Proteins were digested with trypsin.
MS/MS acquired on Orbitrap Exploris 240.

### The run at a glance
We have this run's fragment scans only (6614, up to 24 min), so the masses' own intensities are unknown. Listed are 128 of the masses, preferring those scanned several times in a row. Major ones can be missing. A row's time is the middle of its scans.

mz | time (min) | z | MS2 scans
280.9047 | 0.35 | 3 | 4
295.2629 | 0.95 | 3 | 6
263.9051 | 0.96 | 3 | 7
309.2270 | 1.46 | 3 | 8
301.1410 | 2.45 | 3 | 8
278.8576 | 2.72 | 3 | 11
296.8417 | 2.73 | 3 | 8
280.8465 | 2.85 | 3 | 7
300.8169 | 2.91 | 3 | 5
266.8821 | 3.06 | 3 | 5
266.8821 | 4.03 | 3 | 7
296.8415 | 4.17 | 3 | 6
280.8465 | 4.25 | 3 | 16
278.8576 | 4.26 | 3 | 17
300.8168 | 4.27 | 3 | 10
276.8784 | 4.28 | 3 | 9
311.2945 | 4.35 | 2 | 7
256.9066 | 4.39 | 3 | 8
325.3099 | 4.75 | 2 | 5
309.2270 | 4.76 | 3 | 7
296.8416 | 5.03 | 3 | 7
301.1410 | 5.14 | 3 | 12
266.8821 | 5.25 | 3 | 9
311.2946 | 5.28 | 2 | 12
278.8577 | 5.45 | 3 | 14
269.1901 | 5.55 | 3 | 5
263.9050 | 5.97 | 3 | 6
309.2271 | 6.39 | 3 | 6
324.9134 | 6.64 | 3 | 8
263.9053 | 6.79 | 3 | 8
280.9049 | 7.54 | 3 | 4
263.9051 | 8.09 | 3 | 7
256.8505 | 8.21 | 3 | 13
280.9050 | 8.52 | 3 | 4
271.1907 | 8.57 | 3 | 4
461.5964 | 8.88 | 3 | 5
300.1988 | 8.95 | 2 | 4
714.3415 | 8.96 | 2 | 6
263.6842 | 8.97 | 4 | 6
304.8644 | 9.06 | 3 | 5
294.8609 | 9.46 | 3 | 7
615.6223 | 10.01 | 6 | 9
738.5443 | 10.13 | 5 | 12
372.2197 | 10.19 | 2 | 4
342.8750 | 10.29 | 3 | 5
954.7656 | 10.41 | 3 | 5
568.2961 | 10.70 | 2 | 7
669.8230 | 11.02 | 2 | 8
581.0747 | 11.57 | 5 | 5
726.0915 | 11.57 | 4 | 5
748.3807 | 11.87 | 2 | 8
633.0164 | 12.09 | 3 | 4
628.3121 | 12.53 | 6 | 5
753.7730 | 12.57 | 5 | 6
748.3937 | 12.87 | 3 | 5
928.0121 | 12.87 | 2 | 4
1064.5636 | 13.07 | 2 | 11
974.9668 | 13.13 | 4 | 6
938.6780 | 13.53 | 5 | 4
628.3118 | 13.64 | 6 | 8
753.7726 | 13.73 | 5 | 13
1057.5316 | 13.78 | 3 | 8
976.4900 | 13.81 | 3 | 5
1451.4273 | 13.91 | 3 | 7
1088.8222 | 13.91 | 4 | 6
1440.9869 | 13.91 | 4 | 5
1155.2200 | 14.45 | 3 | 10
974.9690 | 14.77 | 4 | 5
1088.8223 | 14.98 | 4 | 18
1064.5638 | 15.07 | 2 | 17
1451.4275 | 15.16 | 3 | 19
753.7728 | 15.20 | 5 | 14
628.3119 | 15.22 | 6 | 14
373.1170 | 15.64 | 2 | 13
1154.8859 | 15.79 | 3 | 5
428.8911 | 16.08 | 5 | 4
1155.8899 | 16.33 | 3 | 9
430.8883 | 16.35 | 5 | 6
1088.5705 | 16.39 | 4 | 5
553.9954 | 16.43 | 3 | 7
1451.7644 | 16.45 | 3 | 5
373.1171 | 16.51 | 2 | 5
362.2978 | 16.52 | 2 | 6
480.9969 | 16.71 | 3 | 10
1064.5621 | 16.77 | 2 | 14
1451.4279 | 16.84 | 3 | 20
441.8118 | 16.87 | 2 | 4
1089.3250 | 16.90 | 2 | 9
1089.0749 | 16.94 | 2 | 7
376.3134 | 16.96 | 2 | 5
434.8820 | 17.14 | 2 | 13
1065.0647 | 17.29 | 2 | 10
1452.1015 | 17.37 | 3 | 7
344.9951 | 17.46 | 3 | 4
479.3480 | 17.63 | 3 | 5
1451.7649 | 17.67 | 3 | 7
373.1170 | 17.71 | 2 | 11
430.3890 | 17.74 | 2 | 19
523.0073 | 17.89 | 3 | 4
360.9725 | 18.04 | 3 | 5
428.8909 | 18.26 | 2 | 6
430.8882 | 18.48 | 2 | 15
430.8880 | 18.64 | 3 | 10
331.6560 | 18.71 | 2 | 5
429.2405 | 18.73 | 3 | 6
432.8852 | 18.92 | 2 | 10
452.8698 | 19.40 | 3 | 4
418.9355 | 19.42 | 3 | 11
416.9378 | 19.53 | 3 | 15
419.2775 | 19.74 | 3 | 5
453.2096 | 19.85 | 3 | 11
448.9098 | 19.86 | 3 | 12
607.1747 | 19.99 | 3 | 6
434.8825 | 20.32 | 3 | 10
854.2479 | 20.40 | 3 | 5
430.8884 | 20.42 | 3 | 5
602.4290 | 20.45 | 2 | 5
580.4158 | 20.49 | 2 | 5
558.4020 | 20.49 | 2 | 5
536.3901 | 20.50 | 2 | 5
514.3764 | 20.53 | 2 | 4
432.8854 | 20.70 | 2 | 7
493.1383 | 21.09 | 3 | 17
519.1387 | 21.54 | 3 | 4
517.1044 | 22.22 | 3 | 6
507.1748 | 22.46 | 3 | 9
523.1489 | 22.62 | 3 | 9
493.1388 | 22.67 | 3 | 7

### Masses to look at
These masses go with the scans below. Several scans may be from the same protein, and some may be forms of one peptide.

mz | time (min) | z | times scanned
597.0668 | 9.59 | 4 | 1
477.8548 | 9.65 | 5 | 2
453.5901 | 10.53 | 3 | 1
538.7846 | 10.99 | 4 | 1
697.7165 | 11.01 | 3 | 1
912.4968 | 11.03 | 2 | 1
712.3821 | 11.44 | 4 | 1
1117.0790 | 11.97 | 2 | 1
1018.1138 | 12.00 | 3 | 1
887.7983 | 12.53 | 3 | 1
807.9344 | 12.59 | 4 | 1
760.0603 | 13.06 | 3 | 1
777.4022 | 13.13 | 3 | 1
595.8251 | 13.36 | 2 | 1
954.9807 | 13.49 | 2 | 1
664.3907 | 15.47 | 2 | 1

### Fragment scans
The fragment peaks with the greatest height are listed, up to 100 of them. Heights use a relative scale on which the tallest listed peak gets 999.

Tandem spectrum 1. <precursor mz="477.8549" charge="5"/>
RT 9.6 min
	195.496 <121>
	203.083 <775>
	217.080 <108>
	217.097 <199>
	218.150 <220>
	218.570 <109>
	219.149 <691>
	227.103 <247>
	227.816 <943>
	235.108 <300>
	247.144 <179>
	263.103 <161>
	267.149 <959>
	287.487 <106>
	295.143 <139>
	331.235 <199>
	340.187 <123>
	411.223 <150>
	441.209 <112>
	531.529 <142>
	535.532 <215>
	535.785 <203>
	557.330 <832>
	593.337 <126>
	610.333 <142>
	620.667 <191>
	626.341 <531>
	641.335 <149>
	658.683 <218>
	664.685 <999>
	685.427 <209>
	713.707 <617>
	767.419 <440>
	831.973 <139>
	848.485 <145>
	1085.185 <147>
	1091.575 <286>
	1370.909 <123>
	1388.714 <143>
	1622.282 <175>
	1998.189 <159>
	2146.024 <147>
Identified fragments: 218.15 is y2+; 331.24 is y3+; 557.33 is y5+; 685.43 is y6+; 848.49 is y7+; 1091.58 is y9+; 610.33 is y10++; 767.42 is y13++; 626.34 is y16+++; 664.69 is y17+++; 713.71 is y18+++; 247.14 is b2+; 219.15 is a2+; 217.08 is internal DT; 227.10 is internal PE; 235.11 is internal FD-CO; 263.10 is internal FD; 267.15 is internal FF-CO; 295.14 is internal FF; 340.19 is internal PEI; 411.22 is internal PEIA
Candidate: VFFDTNKSNIKDQYKPEIAK
Confidence in the match: high, 99%

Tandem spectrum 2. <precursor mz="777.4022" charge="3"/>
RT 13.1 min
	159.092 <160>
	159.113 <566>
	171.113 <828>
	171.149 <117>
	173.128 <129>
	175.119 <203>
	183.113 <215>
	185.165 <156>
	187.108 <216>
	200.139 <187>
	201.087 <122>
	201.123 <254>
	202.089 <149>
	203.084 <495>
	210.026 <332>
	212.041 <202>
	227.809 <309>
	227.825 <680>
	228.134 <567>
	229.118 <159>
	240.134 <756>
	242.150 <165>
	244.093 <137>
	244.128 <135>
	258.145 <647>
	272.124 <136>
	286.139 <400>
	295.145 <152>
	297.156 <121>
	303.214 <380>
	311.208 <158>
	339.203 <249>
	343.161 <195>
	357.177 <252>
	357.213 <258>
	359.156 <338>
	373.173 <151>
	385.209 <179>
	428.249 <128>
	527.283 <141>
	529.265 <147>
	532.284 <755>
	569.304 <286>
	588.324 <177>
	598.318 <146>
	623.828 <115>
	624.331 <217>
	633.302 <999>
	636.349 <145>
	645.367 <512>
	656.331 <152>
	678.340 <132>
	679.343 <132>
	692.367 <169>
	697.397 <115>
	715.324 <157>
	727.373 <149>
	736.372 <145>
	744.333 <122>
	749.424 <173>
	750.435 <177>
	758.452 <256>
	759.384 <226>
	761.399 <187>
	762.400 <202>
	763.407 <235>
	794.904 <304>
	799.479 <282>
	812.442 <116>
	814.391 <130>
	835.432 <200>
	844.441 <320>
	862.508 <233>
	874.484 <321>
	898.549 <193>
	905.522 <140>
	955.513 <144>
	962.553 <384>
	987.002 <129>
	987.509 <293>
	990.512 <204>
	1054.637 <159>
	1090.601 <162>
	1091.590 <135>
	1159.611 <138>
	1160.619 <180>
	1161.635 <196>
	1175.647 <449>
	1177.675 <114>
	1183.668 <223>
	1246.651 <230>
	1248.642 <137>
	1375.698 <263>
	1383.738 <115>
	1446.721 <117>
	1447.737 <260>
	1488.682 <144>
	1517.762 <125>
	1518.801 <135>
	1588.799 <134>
Identified fragments: 175.12 is y1+; 532.28 is y6+; 645.37 is y7+; 758.45 is y8+; 905.52 is y9+; 962.55 is y10+; 1090.60 is y11+; 1161.64 is y12+; 171.11 is b2+; 286.14 is b3+; 727.37 is b7+; 636.35 is y13-H2O++; 258.15 is a3+; 242.15 is internal LGA; 244.09 is internal AGD; 244.13 is internal ATA; 357.18 is internal GDIA; 159.09 is Imm-W
Candidate: IGDIAWAAGDAQAQGFLLGATAGR
Confidence in the match: high, 98%
Likely interfering peptide: GLSVGDIVAAAESGLDIKPGNAM[Oxidation]K (3+, m/z 777.07): 357.21 is b4+; 529.27 is b6+; 633.30 is y6+; 761.40 is y7+; 874.48 is y8+; 1159.61 is y11+; 1246.65 is y12+; 1446.72 is y14+; 1517.76 is y15+; 1588.80 is y16+

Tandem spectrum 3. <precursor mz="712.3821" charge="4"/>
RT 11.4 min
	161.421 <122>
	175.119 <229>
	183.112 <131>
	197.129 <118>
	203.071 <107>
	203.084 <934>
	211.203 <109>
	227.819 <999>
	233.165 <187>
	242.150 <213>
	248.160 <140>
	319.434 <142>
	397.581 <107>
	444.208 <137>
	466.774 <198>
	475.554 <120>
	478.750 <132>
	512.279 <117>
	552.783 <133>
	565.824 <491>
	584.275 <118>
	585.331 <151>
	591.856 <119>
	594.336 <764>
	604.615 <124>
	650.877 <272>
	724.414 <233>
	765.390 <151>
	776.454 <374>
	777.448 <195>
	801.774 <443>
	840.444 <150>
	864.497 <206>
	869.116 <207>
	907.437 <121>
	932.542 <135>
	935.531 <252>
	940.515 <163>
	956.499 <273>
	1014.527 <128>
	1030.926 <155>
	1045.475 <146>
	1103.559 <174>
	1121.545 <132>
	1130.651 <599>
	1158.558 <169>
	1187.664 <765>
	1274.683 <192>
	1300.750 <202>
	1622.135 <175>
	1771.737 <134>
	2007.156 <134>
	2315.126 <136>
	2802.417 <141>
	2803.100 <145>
Identified fragments: 248.16 is y2+; 776.45 is y7+; 932.54 is y9+; 466.77 is y9++; 1130.65 is y11+; 565.82 is y11++; 1187.66 is y12+; 594.34 is y12++; 1300.75 is y13+; 650.88 is y13++; 724.41 is y14++; 801.77 is y23+++; 242.15 is b3+; 444.21 is b5+; 585.33 is y12-H2O++
Candidate: AGLSDPNRPSGSFLFLGPTGVGKTELTK
Confidence in the match: fairly high, 90%

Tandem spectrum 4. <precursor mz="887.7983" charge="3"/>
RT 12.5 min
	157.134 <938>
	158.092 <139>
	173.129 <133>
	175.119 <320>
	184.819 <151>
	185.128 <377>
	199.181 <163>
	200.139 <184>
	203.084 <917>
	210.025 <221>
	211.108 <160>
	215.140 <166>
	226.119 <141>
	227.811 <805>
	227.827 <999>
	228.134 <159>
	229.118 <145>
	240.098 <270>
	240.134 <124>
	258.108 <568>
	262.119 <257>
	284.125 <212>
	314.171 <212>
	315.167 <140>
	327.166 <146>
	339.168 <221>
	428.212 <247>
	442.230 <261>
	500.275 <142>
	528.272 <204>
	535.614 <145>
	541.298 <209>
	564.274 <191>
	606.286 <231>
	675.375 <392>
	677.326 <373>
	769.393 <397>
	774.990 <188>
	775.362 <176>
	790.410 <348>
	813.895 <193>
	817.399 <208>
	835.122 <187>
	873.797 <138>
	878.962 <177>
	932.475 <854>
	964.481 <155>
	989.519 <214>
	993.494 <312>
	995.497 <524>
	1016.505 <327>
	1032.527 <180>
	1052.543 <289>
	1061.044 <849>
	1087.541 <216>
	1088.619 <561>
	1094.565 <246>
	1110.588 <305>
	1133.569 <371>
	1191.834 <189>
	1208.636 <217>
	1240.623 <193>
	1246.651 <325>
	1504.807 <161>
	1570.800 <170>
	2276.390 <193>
Identified fragments: 606.29 is y5+; 677.33 is y6+; 339.17 is y6++; 790.41 is y7+; 1088.62 is y10+; 1504.81 is y14+; 932.48 is y18++; 1032.53 is y20++; 1061.04 is y21++; 1110.59 is y22++; 185.13 is b2+; 314.17 is b3+; 442.23 is b4+; 541.30 is b5+; 1052.54 is b11-H2O+; 157.13 is a2+
Candidate: AIEQVGSISANSDTTVGKLIAQAMEK
Confidence in the match: fairly high, 90%

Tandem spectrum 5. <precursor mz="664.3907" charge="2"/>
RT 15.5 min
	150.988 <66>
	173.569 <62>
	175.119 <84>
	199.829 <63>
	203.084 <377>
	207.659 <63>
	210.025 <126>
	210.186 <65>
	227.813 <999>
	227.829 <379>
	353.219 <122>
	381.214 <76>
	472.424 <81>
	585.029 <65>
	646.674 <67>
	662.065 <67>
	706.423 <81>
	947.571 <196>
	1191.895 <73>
Identified fragments: 175.12 is y1+; 706.42 is y6+; 947.57 is y8+; 381.21 is b4+; 353.22 is a4+
Candidate: [Gln->pyro-Glu]-QIGVLQLIAAYR
Confidence in the match: fairly high, 90%

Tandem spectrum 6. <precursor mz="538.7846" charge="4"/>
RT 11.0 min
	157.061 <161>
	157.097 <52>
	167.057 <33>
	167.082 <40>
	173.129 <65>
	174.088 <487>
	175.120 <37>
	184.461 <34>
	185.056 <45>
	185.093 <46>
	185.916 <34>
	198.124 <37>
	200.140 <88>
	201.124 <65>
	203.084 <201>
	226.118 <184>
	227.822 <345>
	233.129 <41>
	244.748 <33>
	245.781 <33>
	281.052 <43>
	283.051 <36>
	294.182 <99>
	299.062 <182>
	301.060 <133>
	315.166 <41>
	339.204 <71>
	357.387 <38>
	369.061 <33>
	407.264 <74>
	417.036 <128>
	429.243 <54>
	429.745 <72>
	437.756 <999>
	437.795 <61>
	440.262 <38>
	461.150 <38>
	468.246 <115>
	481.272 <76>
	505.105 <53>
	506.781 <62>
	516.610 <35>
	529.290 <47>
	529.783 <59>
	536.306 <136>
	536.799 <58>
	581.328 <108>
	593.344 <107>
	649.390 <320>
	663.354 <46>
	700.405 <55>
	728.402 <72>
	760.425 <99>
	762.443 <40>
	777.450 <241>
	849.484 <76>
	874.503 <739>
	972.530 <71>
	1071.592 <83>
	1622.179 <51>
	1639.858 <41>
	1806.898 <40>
Identified fragments: 294.18 is y2+; 407.26 is y3+; 536.31 is y4+; 649.39 is y5+; 777.45 is y6+; 874.50 is y7+; 437.76 is y7++; 481.27 is y8++; 760.43 is y6-NH3+; 429.24 is y7-NH3++; 529.29 is y9-H2O++; 529.78 is y9-NH3++; 157.10 is internal SP-CO; 167.08 is internal SP-H2O; 173.13 is internal SL-CO; 185.09 is internal SP; 198.12 is internal PQ-CO; 200.14 is internal AK; 201.12 is internal SL; 226.12 is internal PQ; 339.20 is internal PQL; 468.25 is internal PQLE; 581.33 is internal PQLEL; 728.40 is internal PQLELF
Candidate: YVSADSLAAAKNSPQLELFK
Confidence in the match: fairly high, 90%

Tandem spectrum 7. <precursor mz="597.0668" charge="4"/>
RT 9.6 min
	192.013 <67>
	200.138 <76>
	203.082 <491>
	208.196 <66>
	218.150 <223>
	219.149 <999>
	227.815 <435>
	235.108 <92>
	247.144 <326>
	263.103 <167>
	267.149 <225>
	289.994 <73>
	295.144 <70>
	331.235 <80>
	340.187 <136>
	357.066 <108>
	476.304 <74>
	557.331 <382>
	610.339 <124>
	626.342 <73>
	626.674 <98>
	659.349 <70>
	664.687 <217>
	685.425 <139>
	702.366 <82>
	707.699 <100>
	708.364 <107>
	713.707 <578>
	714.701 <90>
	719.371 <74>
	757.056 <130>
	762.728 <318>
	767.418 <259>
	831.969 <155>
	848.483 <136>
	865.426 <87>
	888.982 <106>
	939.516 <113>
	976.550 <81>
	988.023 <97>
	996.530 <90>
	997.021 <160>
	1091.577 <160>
The same neutral mass as scan 1, at another charge and at about the same time. Recurring here: that scan's y6+, y7+, y9+, y10++, y13++, y16+++, y17+++ and y18+++.
Identified fragments: 218.15 is y2+; 331.24 is y3+; 557.33 is y5+; 685.43 is y6+; 848.48 is y7+; 976.55 is y8+; 1091.58 is y9+; 610.34 is y10++; 767.42 is y13++; 626.34 is y16+++; 996.53 is y17++; 664.69 is y17+++; 713.71 is y18+++; 762.73 is y19+++; 247.14 is b2+; 200.14 is y2-H2O+; 988.02 is y17-NH3++; 219.15 is a2+; 235.11 is internal FD-CO; 263.10 is internal FD; 267.15 is internal FF-CO; 295.14 is internal FF; 340.19 is internal PEI; 626.67 is y16+++ 13C
Candidate: VFFDTNKSNIKDQYKPEIAK
Confidence in the match: high, 99%

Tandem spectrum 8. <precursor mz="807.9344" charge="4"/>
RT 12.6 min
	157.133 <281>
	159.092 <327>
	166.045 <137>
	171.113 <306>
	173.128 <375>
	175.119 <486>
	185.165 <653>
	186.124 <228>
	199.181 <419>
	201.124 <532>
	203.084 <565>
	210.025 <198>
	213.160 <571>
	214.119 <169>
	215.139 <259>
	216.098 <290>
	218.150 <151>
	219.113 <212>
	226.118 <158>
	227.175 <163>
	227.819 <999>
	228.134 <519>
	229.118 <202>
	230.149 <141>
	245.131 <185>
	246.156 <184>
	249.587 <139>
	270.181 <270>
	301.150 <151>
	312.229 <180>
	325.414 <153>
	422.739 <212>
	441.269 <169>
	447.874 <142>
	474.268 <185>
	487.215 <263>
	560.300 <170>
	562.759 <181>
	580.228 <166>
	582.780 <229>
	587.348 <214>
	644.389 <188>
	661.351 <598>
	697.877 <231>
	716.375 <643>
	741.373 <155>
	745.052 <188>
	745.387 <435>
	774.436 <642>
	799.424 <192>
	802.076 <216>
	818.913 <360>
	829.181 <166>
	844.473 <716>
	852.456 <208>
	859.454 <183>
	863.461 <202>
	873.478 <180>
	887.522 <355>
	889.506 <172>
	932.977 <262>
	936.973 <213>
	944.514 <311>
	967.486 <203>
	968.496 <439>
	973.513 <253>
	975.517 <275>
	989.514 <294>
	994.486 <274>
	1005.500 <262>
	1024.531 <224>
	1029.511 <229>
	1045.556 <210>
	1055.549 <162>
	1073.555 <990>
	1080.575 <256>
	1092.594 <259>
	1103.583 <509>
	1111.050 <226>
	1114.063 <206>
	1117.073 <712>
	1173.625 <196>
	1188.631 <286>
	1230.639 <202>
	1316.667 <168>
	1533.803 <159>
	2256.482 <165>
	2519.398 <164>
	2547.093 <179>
Identified fragments: 175.12 is y1+; 697.88 is y11++; 989.51 is y16++; 1073.56 is y18++; 1117.07 is y19++; 745.05 is y19+++; 1173.63 is y20++; 1230.64 is y21++; 213.16 is b2+; 312.23 is b3+; 441.27 is b4+; 185.17 is a2+; 745.39 is y19+++ 13C
Candidate: VIVEINTNLSPAFEGLHDIYIPTYRPTR
Confidence in the match: fairly high, 90%

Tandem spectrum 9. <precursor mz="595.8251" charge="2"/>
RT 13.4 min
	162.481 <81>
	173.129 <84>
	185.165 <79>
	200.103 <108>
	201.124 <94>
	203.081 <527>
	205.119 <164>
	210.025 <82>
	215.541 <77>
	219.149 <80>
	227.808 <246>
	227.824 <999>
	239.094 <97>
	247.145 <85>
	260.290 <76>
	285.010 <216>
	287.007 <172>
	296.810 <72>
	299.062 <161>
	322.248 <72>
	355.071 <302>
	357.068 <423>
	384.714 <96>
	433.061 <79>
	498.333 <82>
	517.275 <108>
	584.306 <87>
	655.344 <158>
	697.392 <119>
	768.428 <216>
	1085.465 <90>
Identified fragments: 205.12 is y2+; 200.10 is b3+; 655.34 is b8+; 768.43 is b9+
Candidate: AAGIGGEVIAFVS
Confidence in the match: fairly high, 90%

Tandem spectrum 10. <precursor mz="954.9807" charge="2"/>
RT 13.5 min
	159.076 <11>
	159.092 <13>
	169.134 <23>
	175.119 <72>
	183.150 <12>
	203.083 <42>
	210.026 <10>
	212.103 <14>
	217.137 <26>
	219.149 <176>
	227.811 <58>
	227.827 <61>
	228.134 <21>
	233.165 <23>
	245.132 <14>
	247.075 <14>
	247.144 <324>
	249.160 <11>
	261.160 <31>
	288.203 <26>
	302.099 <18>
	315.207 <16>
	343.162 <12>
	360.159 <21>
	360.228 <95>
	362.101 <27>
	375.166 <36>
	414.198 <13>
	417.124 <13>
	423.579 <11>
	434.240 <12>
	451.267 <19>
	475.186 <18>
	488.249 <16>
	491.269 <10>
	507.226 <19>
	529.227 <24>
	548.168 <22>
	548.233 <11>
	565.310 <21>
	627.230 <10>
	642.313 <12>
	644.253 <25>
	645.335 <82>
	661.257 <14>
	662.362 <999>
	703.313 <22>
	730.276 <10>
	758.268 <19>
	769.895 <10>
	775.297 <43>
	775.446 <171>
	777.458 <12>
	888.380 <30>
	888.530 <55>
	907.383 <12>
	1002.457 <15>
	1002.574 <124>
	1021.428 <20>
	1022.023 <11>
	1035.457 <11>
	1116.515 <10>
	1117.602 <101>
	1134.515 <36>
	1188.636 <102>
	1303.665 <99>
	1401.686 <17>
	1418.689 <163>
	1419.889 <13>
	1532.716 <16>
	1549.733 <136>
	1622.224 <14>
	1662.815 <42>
Identified fragments: 175.12 is y1+; 288.20 is y2+; 451.27 is y3+; 565.31 is y4+; 662.36 is y5+; 775.45 is y6+; 888.53 is y7+; 1002.57 is y8+; 1117.60 is y9+; 1188.64 is y10+; 1303.67 is y11+; 1418.69 is y12+; 1549.73 is y13+; 1662.82 is y14+; 247.14 is b2+; 360.23 is b3+; 491.27 is b4+; 907.38 is b8+; 1021.43 is b9+; 1134.52 is b10+; 434.24 is y3-NH3+; 645.34 is y5-NH3+; 1532.72 is y13-NH3+; 703.31 is b6-H2O+; 219.15 is a2+; 212.10 is internal PN; 217.14 is internal IM-CO; 228.13 is internal NL; 233.17 is internal FI-CO; 245.13 is internal IM; 247.08 is internal MD; 261.16 is internal FI; 302.10 is internal DDA; 343.16 is internal DNL; 360.16 is internal IMD; 362.10 is internal MDD; 375.17 is internal PNY; 414.20 is internal ADNL; 417.12 is internal DDAD; 475.19 is internal IMDD; 488.25 is internal IPNY; 507.23 is internal FIMD
Candidate: VFIMDDADNLIPNYLR
Confidence in the match: high, 99%

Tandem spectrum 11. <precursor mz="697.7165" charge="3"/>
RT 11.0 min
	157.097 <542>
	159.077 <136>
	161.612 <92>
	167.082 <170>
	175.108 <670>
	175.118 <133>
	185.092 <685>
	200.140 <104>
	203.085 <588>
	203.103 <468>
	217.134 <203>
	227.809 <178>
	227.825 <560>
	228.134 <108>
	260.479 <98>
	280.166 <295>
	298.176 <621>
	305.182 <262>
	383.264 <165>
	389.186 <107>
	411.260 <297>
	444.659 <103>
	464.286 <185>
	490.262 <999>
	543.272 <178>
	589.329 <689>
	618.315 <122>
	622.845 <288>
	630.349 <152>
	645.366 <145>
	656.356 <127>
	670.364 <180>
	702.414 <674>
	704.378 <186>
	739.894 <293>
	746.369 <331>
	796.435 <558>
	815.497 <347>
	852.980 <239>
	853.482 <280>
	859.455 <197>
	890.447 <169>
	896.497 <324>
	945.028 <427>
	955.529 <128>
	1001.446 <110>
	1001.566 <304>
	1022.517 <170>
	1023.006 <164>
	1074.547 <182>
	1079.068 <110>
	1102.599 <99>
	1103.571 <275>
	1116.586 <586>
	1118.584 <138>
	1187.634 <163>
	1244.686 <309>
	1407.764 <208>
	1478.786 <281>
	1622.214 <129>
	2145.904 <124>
Identified fragments: 305.18 is y3+; 490.26 is y5+; 589.33 is y6+; 702.41 is y7+; 815.50 is y8+; 1001.57 is y10+; 1116.59 is y11+; 1244.69 is y12+; 622.85 is y12++; 704.38 is y13++; 1478.79 is y14+; 739.89 is y14++; 796.44 is y15++; 852.98 is y16++; 896.50 is y17++; 945.03 is y18++; 630.35 is y18+++; 203.10 is b2+; 200.14 is y2-H2O+; 185.09 is b2-H2O+; 175.11 is a2+; 157.10 is internal VG; 159.08 is internal SA; 280.17 is internal PSI-H2O; 298.18 is internal PSI; 383.26 is internal ILVG; 411.26 is internal PSII; 853.48 is y16++ 13C
Candidate: TTPSIIAYKDGEILVGQSAK
Confidence in the match: high, 99%

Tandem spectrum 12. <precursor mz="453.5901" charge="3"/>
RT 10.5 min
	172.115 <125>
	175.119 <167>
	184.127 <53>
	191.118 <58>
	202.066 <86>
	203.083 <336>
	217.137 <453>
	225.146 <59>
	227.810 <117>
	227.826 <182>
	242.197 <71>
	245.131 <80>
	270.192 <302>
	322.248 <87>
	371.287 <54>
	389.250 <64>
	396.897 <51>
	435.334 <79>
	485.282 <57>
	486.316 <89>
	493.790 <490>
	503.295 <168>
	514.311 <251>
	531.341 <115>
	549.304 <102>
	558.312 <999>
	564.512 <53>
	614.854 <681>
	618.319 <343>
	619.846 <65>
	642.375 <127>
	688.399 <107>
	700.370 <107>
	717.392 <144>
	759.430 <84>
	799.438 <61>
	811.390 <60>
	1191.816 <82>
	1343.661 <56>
Identified fragments: 175.12 is y1+; 389.25 is y3+; 503.30 is y4+; 618.32 is y5+; 717.39 is y6+; 270.19 is b2+; 184.13 is b3++; 514.31 is b4+; 642.38 is b5+; 485.28 is y4-H2O+; 700.37 is y6-NH3+; 242.20 is a2+; 486.32 is a4+
Candidate: RLPFQVDNTLR
Confidence in the match: high, 99%

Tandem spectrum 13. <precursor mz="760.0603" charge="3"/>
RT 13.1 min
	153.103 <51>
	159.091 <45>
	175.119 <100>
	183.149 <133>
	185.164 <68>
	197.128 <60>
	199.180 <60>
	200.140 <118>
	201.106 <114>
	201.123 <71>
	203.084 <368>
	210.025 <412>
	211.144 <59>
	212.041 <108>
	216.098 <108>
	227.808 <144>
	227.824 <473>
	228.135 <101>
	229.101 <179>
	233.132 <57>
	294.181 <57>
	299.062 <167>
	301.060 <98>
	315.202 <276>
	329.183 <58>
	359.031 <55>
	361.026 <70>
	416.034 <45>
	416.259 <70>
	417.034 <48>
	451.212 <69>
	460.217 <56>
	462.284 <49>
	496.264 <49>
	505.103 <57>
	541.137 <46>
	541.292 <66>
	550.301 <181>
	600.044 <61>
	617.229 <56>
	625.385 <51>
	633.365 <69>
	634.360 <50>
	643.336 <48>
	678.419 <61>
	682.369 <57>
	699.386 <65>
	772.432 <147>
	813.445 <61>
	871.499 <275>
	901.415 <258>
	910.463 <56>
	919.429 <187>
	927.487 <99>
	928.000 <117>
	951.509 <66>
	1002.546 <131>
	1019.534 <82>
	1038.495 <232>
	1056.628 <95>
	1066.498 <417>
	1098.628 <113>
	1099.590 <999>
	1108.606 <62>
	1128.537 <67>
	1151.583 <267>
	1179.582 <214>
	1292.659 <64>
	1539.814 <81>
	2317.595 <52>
Identified fragments: 175.12 is y1+; 416.26 is y3+; 772.43 is y6+; 871.50 is y7+; 1002.55 is y8+; 1099.59 is y9+; 550.30 is y9++; 919.43 is b9+; 460.22 is b9++; 1066.50 is b10+; 1179.58 is b11+; 541.29 is y9-H2O++; 901.42 is b9-H2O+; 451.21 is b9-H2O++; 1038.50 is a10+; 1151.58 is a11+
Candidate: RFGVEGGESFIPMVNELIQR
Confidence in the match: low, 60%
Other possibilities: RFGVEGGESFIPMVNEIIQR (very low, 30%)

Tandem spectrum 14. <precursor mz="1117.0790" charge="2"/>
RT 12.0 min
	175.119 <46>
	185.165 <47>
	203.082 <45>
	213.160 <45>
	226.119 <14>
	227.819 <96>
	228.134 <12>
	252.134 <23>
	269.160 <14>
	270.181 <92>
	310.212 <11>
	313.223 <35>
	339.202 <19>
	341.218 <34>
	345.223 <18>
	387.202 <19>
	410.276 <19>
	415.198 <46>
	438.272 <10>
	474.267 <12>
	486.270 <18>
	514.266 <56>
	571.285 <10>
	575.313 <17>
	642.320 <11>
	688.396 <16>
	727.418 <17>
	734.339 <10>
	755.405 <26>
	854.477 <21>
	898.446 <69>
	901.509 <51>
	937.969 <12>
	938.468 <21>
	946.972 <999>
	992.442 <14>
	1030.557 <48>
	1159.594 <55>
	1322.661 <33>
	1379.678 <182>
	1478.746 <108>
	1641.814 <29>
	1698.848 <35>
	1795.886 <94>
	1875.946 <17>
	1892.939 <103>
Identified fragments: 175.12 is y1+; 345.22 is y3+; 474.27 is y4+; 575.31 is y5+; 688.40 is y6+; 901.51 is y9+; 1030.56 is y10+; 1159.59 is y11+; 1322.66 is y12+; 1379.68 is y13+; 1478.75 is y14+; 1641.81 is y15+; 1698.85 is y16+; 1795.89 is y17+; 898.45 is y17++; 1892.94 is y18+; 946.97 is y18++; 213.16 is b2+; 270.18 is b3+; 341.22 is b4+; 438.27 is b5+; 755.41 is b8+; 854.48 is b9+; 937.97 is y18-H2O++; 938.47 is y18-NH3++; 185.17 is a2+; 313.22 is a4+; 410.28 is a5+; 727.42 is a8+; 226.12 is internal GAP; 228.13 is internal VGA; 252.13 is internal PPG; 415.20 is internal PPGY; 514.27 is internal PPGYV; 571.29 is internal PPGYVG
Candidate: LVGAPPGYVGYEEGGVLTEAVR
Confidence in the match: high, 99%

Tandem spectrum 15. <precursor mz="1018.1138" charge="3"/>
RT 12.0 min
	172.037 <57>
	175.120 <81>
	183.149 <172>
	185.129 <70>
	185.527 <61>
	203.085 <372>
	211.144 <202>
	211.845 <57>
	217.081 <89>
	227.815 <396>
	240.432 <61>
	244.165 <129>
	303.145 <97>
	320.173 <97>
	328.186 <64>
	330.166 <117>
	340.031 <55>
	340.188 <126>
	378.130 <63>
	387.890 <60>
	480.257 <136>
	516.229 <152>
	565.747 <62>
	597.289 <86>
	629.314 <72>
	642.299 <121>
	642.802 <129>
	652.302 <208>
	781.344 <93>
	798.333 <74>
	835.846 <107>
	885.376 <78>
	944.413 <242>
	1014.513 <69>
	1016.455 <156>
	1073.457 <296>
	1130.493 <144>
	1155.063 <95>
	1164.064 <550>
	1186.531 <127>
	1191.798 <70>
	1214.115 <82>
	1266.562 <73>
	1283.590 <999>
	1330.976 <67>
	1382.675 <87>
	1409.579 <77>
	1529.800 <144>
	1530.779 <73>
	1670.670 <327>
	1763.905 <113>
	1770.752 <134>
Identified fragments: 175.12 is y1+; 480.26 is y4+; 652.30 is y6+; 781.34 is y7+; 944.41 is y8+; 1073.46 is y9+; 1186.53 is y10+; 1283.59 is y11+; 642.30 is y11++; 1382.68 is y12+; 320.17 is b2+; 1016.46 is b8+; 1130.49 is b9+; 565.75 is b9++; 1670.67 is b13+; 835.85 is b13++; 885.38 is b14++; 1266.56 is y11-NH3+; 303.15 is b2-NH3+; 183.15 is internal PL-CO; 211.14 is internal PL; 340.19 is internal PLE; 378.13 is internal DFD; 642.80 is y11++ 13C
Candidate: YRPYSGYENYDFDVPLEYEGDAYAR
Confidence in the match: high, 99%

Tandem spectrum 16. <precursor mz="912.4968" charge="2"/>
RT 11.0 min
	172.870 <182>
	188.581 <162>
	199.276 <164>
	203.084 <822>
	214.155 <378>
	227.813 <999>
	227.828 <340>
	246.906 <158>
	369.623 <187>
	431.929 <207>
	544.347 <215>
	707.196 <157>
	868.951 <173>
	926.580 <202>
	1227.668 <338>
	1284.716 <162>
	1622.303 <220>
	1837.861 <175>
Identified fragments: 544.35 is y5+; 926.58 is y9+; 1227.67 is y12+; 214.16 is a2+
Candidate: QIVANAGDEPSVVINAVK
Confidence in the match: low, 60%

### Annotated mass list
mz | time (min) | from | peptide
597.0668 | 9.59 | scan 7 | VFFDTNKSNIKDQYKPEIAK
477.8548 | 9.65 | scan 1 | VFFDTNKSNIKDQYKPEIAK
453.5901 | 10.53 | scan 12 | RLPFQVDNTLR
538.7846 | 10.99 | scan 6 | YVSADSLAAAKNSPQLELFK
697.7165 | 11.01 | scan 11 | TTPSIIAYKDGEILVGQSAK
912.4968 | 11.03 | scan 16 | QIVANAGDEPSVVINAVK (uncertain)
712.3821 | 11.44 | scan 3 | AGLSDPNRPSGSFLFLGPTGVGKTELTK
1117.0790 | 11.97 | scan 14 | LVGAPPGYVGYEEGGVLTEAVR
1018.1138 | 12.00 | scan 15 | YRPYSGYENYDFDVPLEYEGDAYAR
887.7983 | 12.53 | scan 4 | AIEQVGSISANSDTTVGKLIAQAMEK
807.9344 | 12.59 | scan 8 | VIVEINTNLSPAFEGLHDIYIPTYRPTR
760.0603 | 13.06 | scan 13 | RFGVEGGESFIPMVNELIQR (I or L uncertain)
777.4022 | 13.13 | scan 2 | IGDIAWAAGDAQAQGFLLGATAGR
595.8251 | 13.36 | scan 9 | AAGIGGEVIAFVS
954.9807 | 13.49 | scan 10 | VFIMDDADNLIPNYLR
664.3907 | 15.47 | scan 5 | [Gln->pyro-Glu]-QIGVLQLIAAYR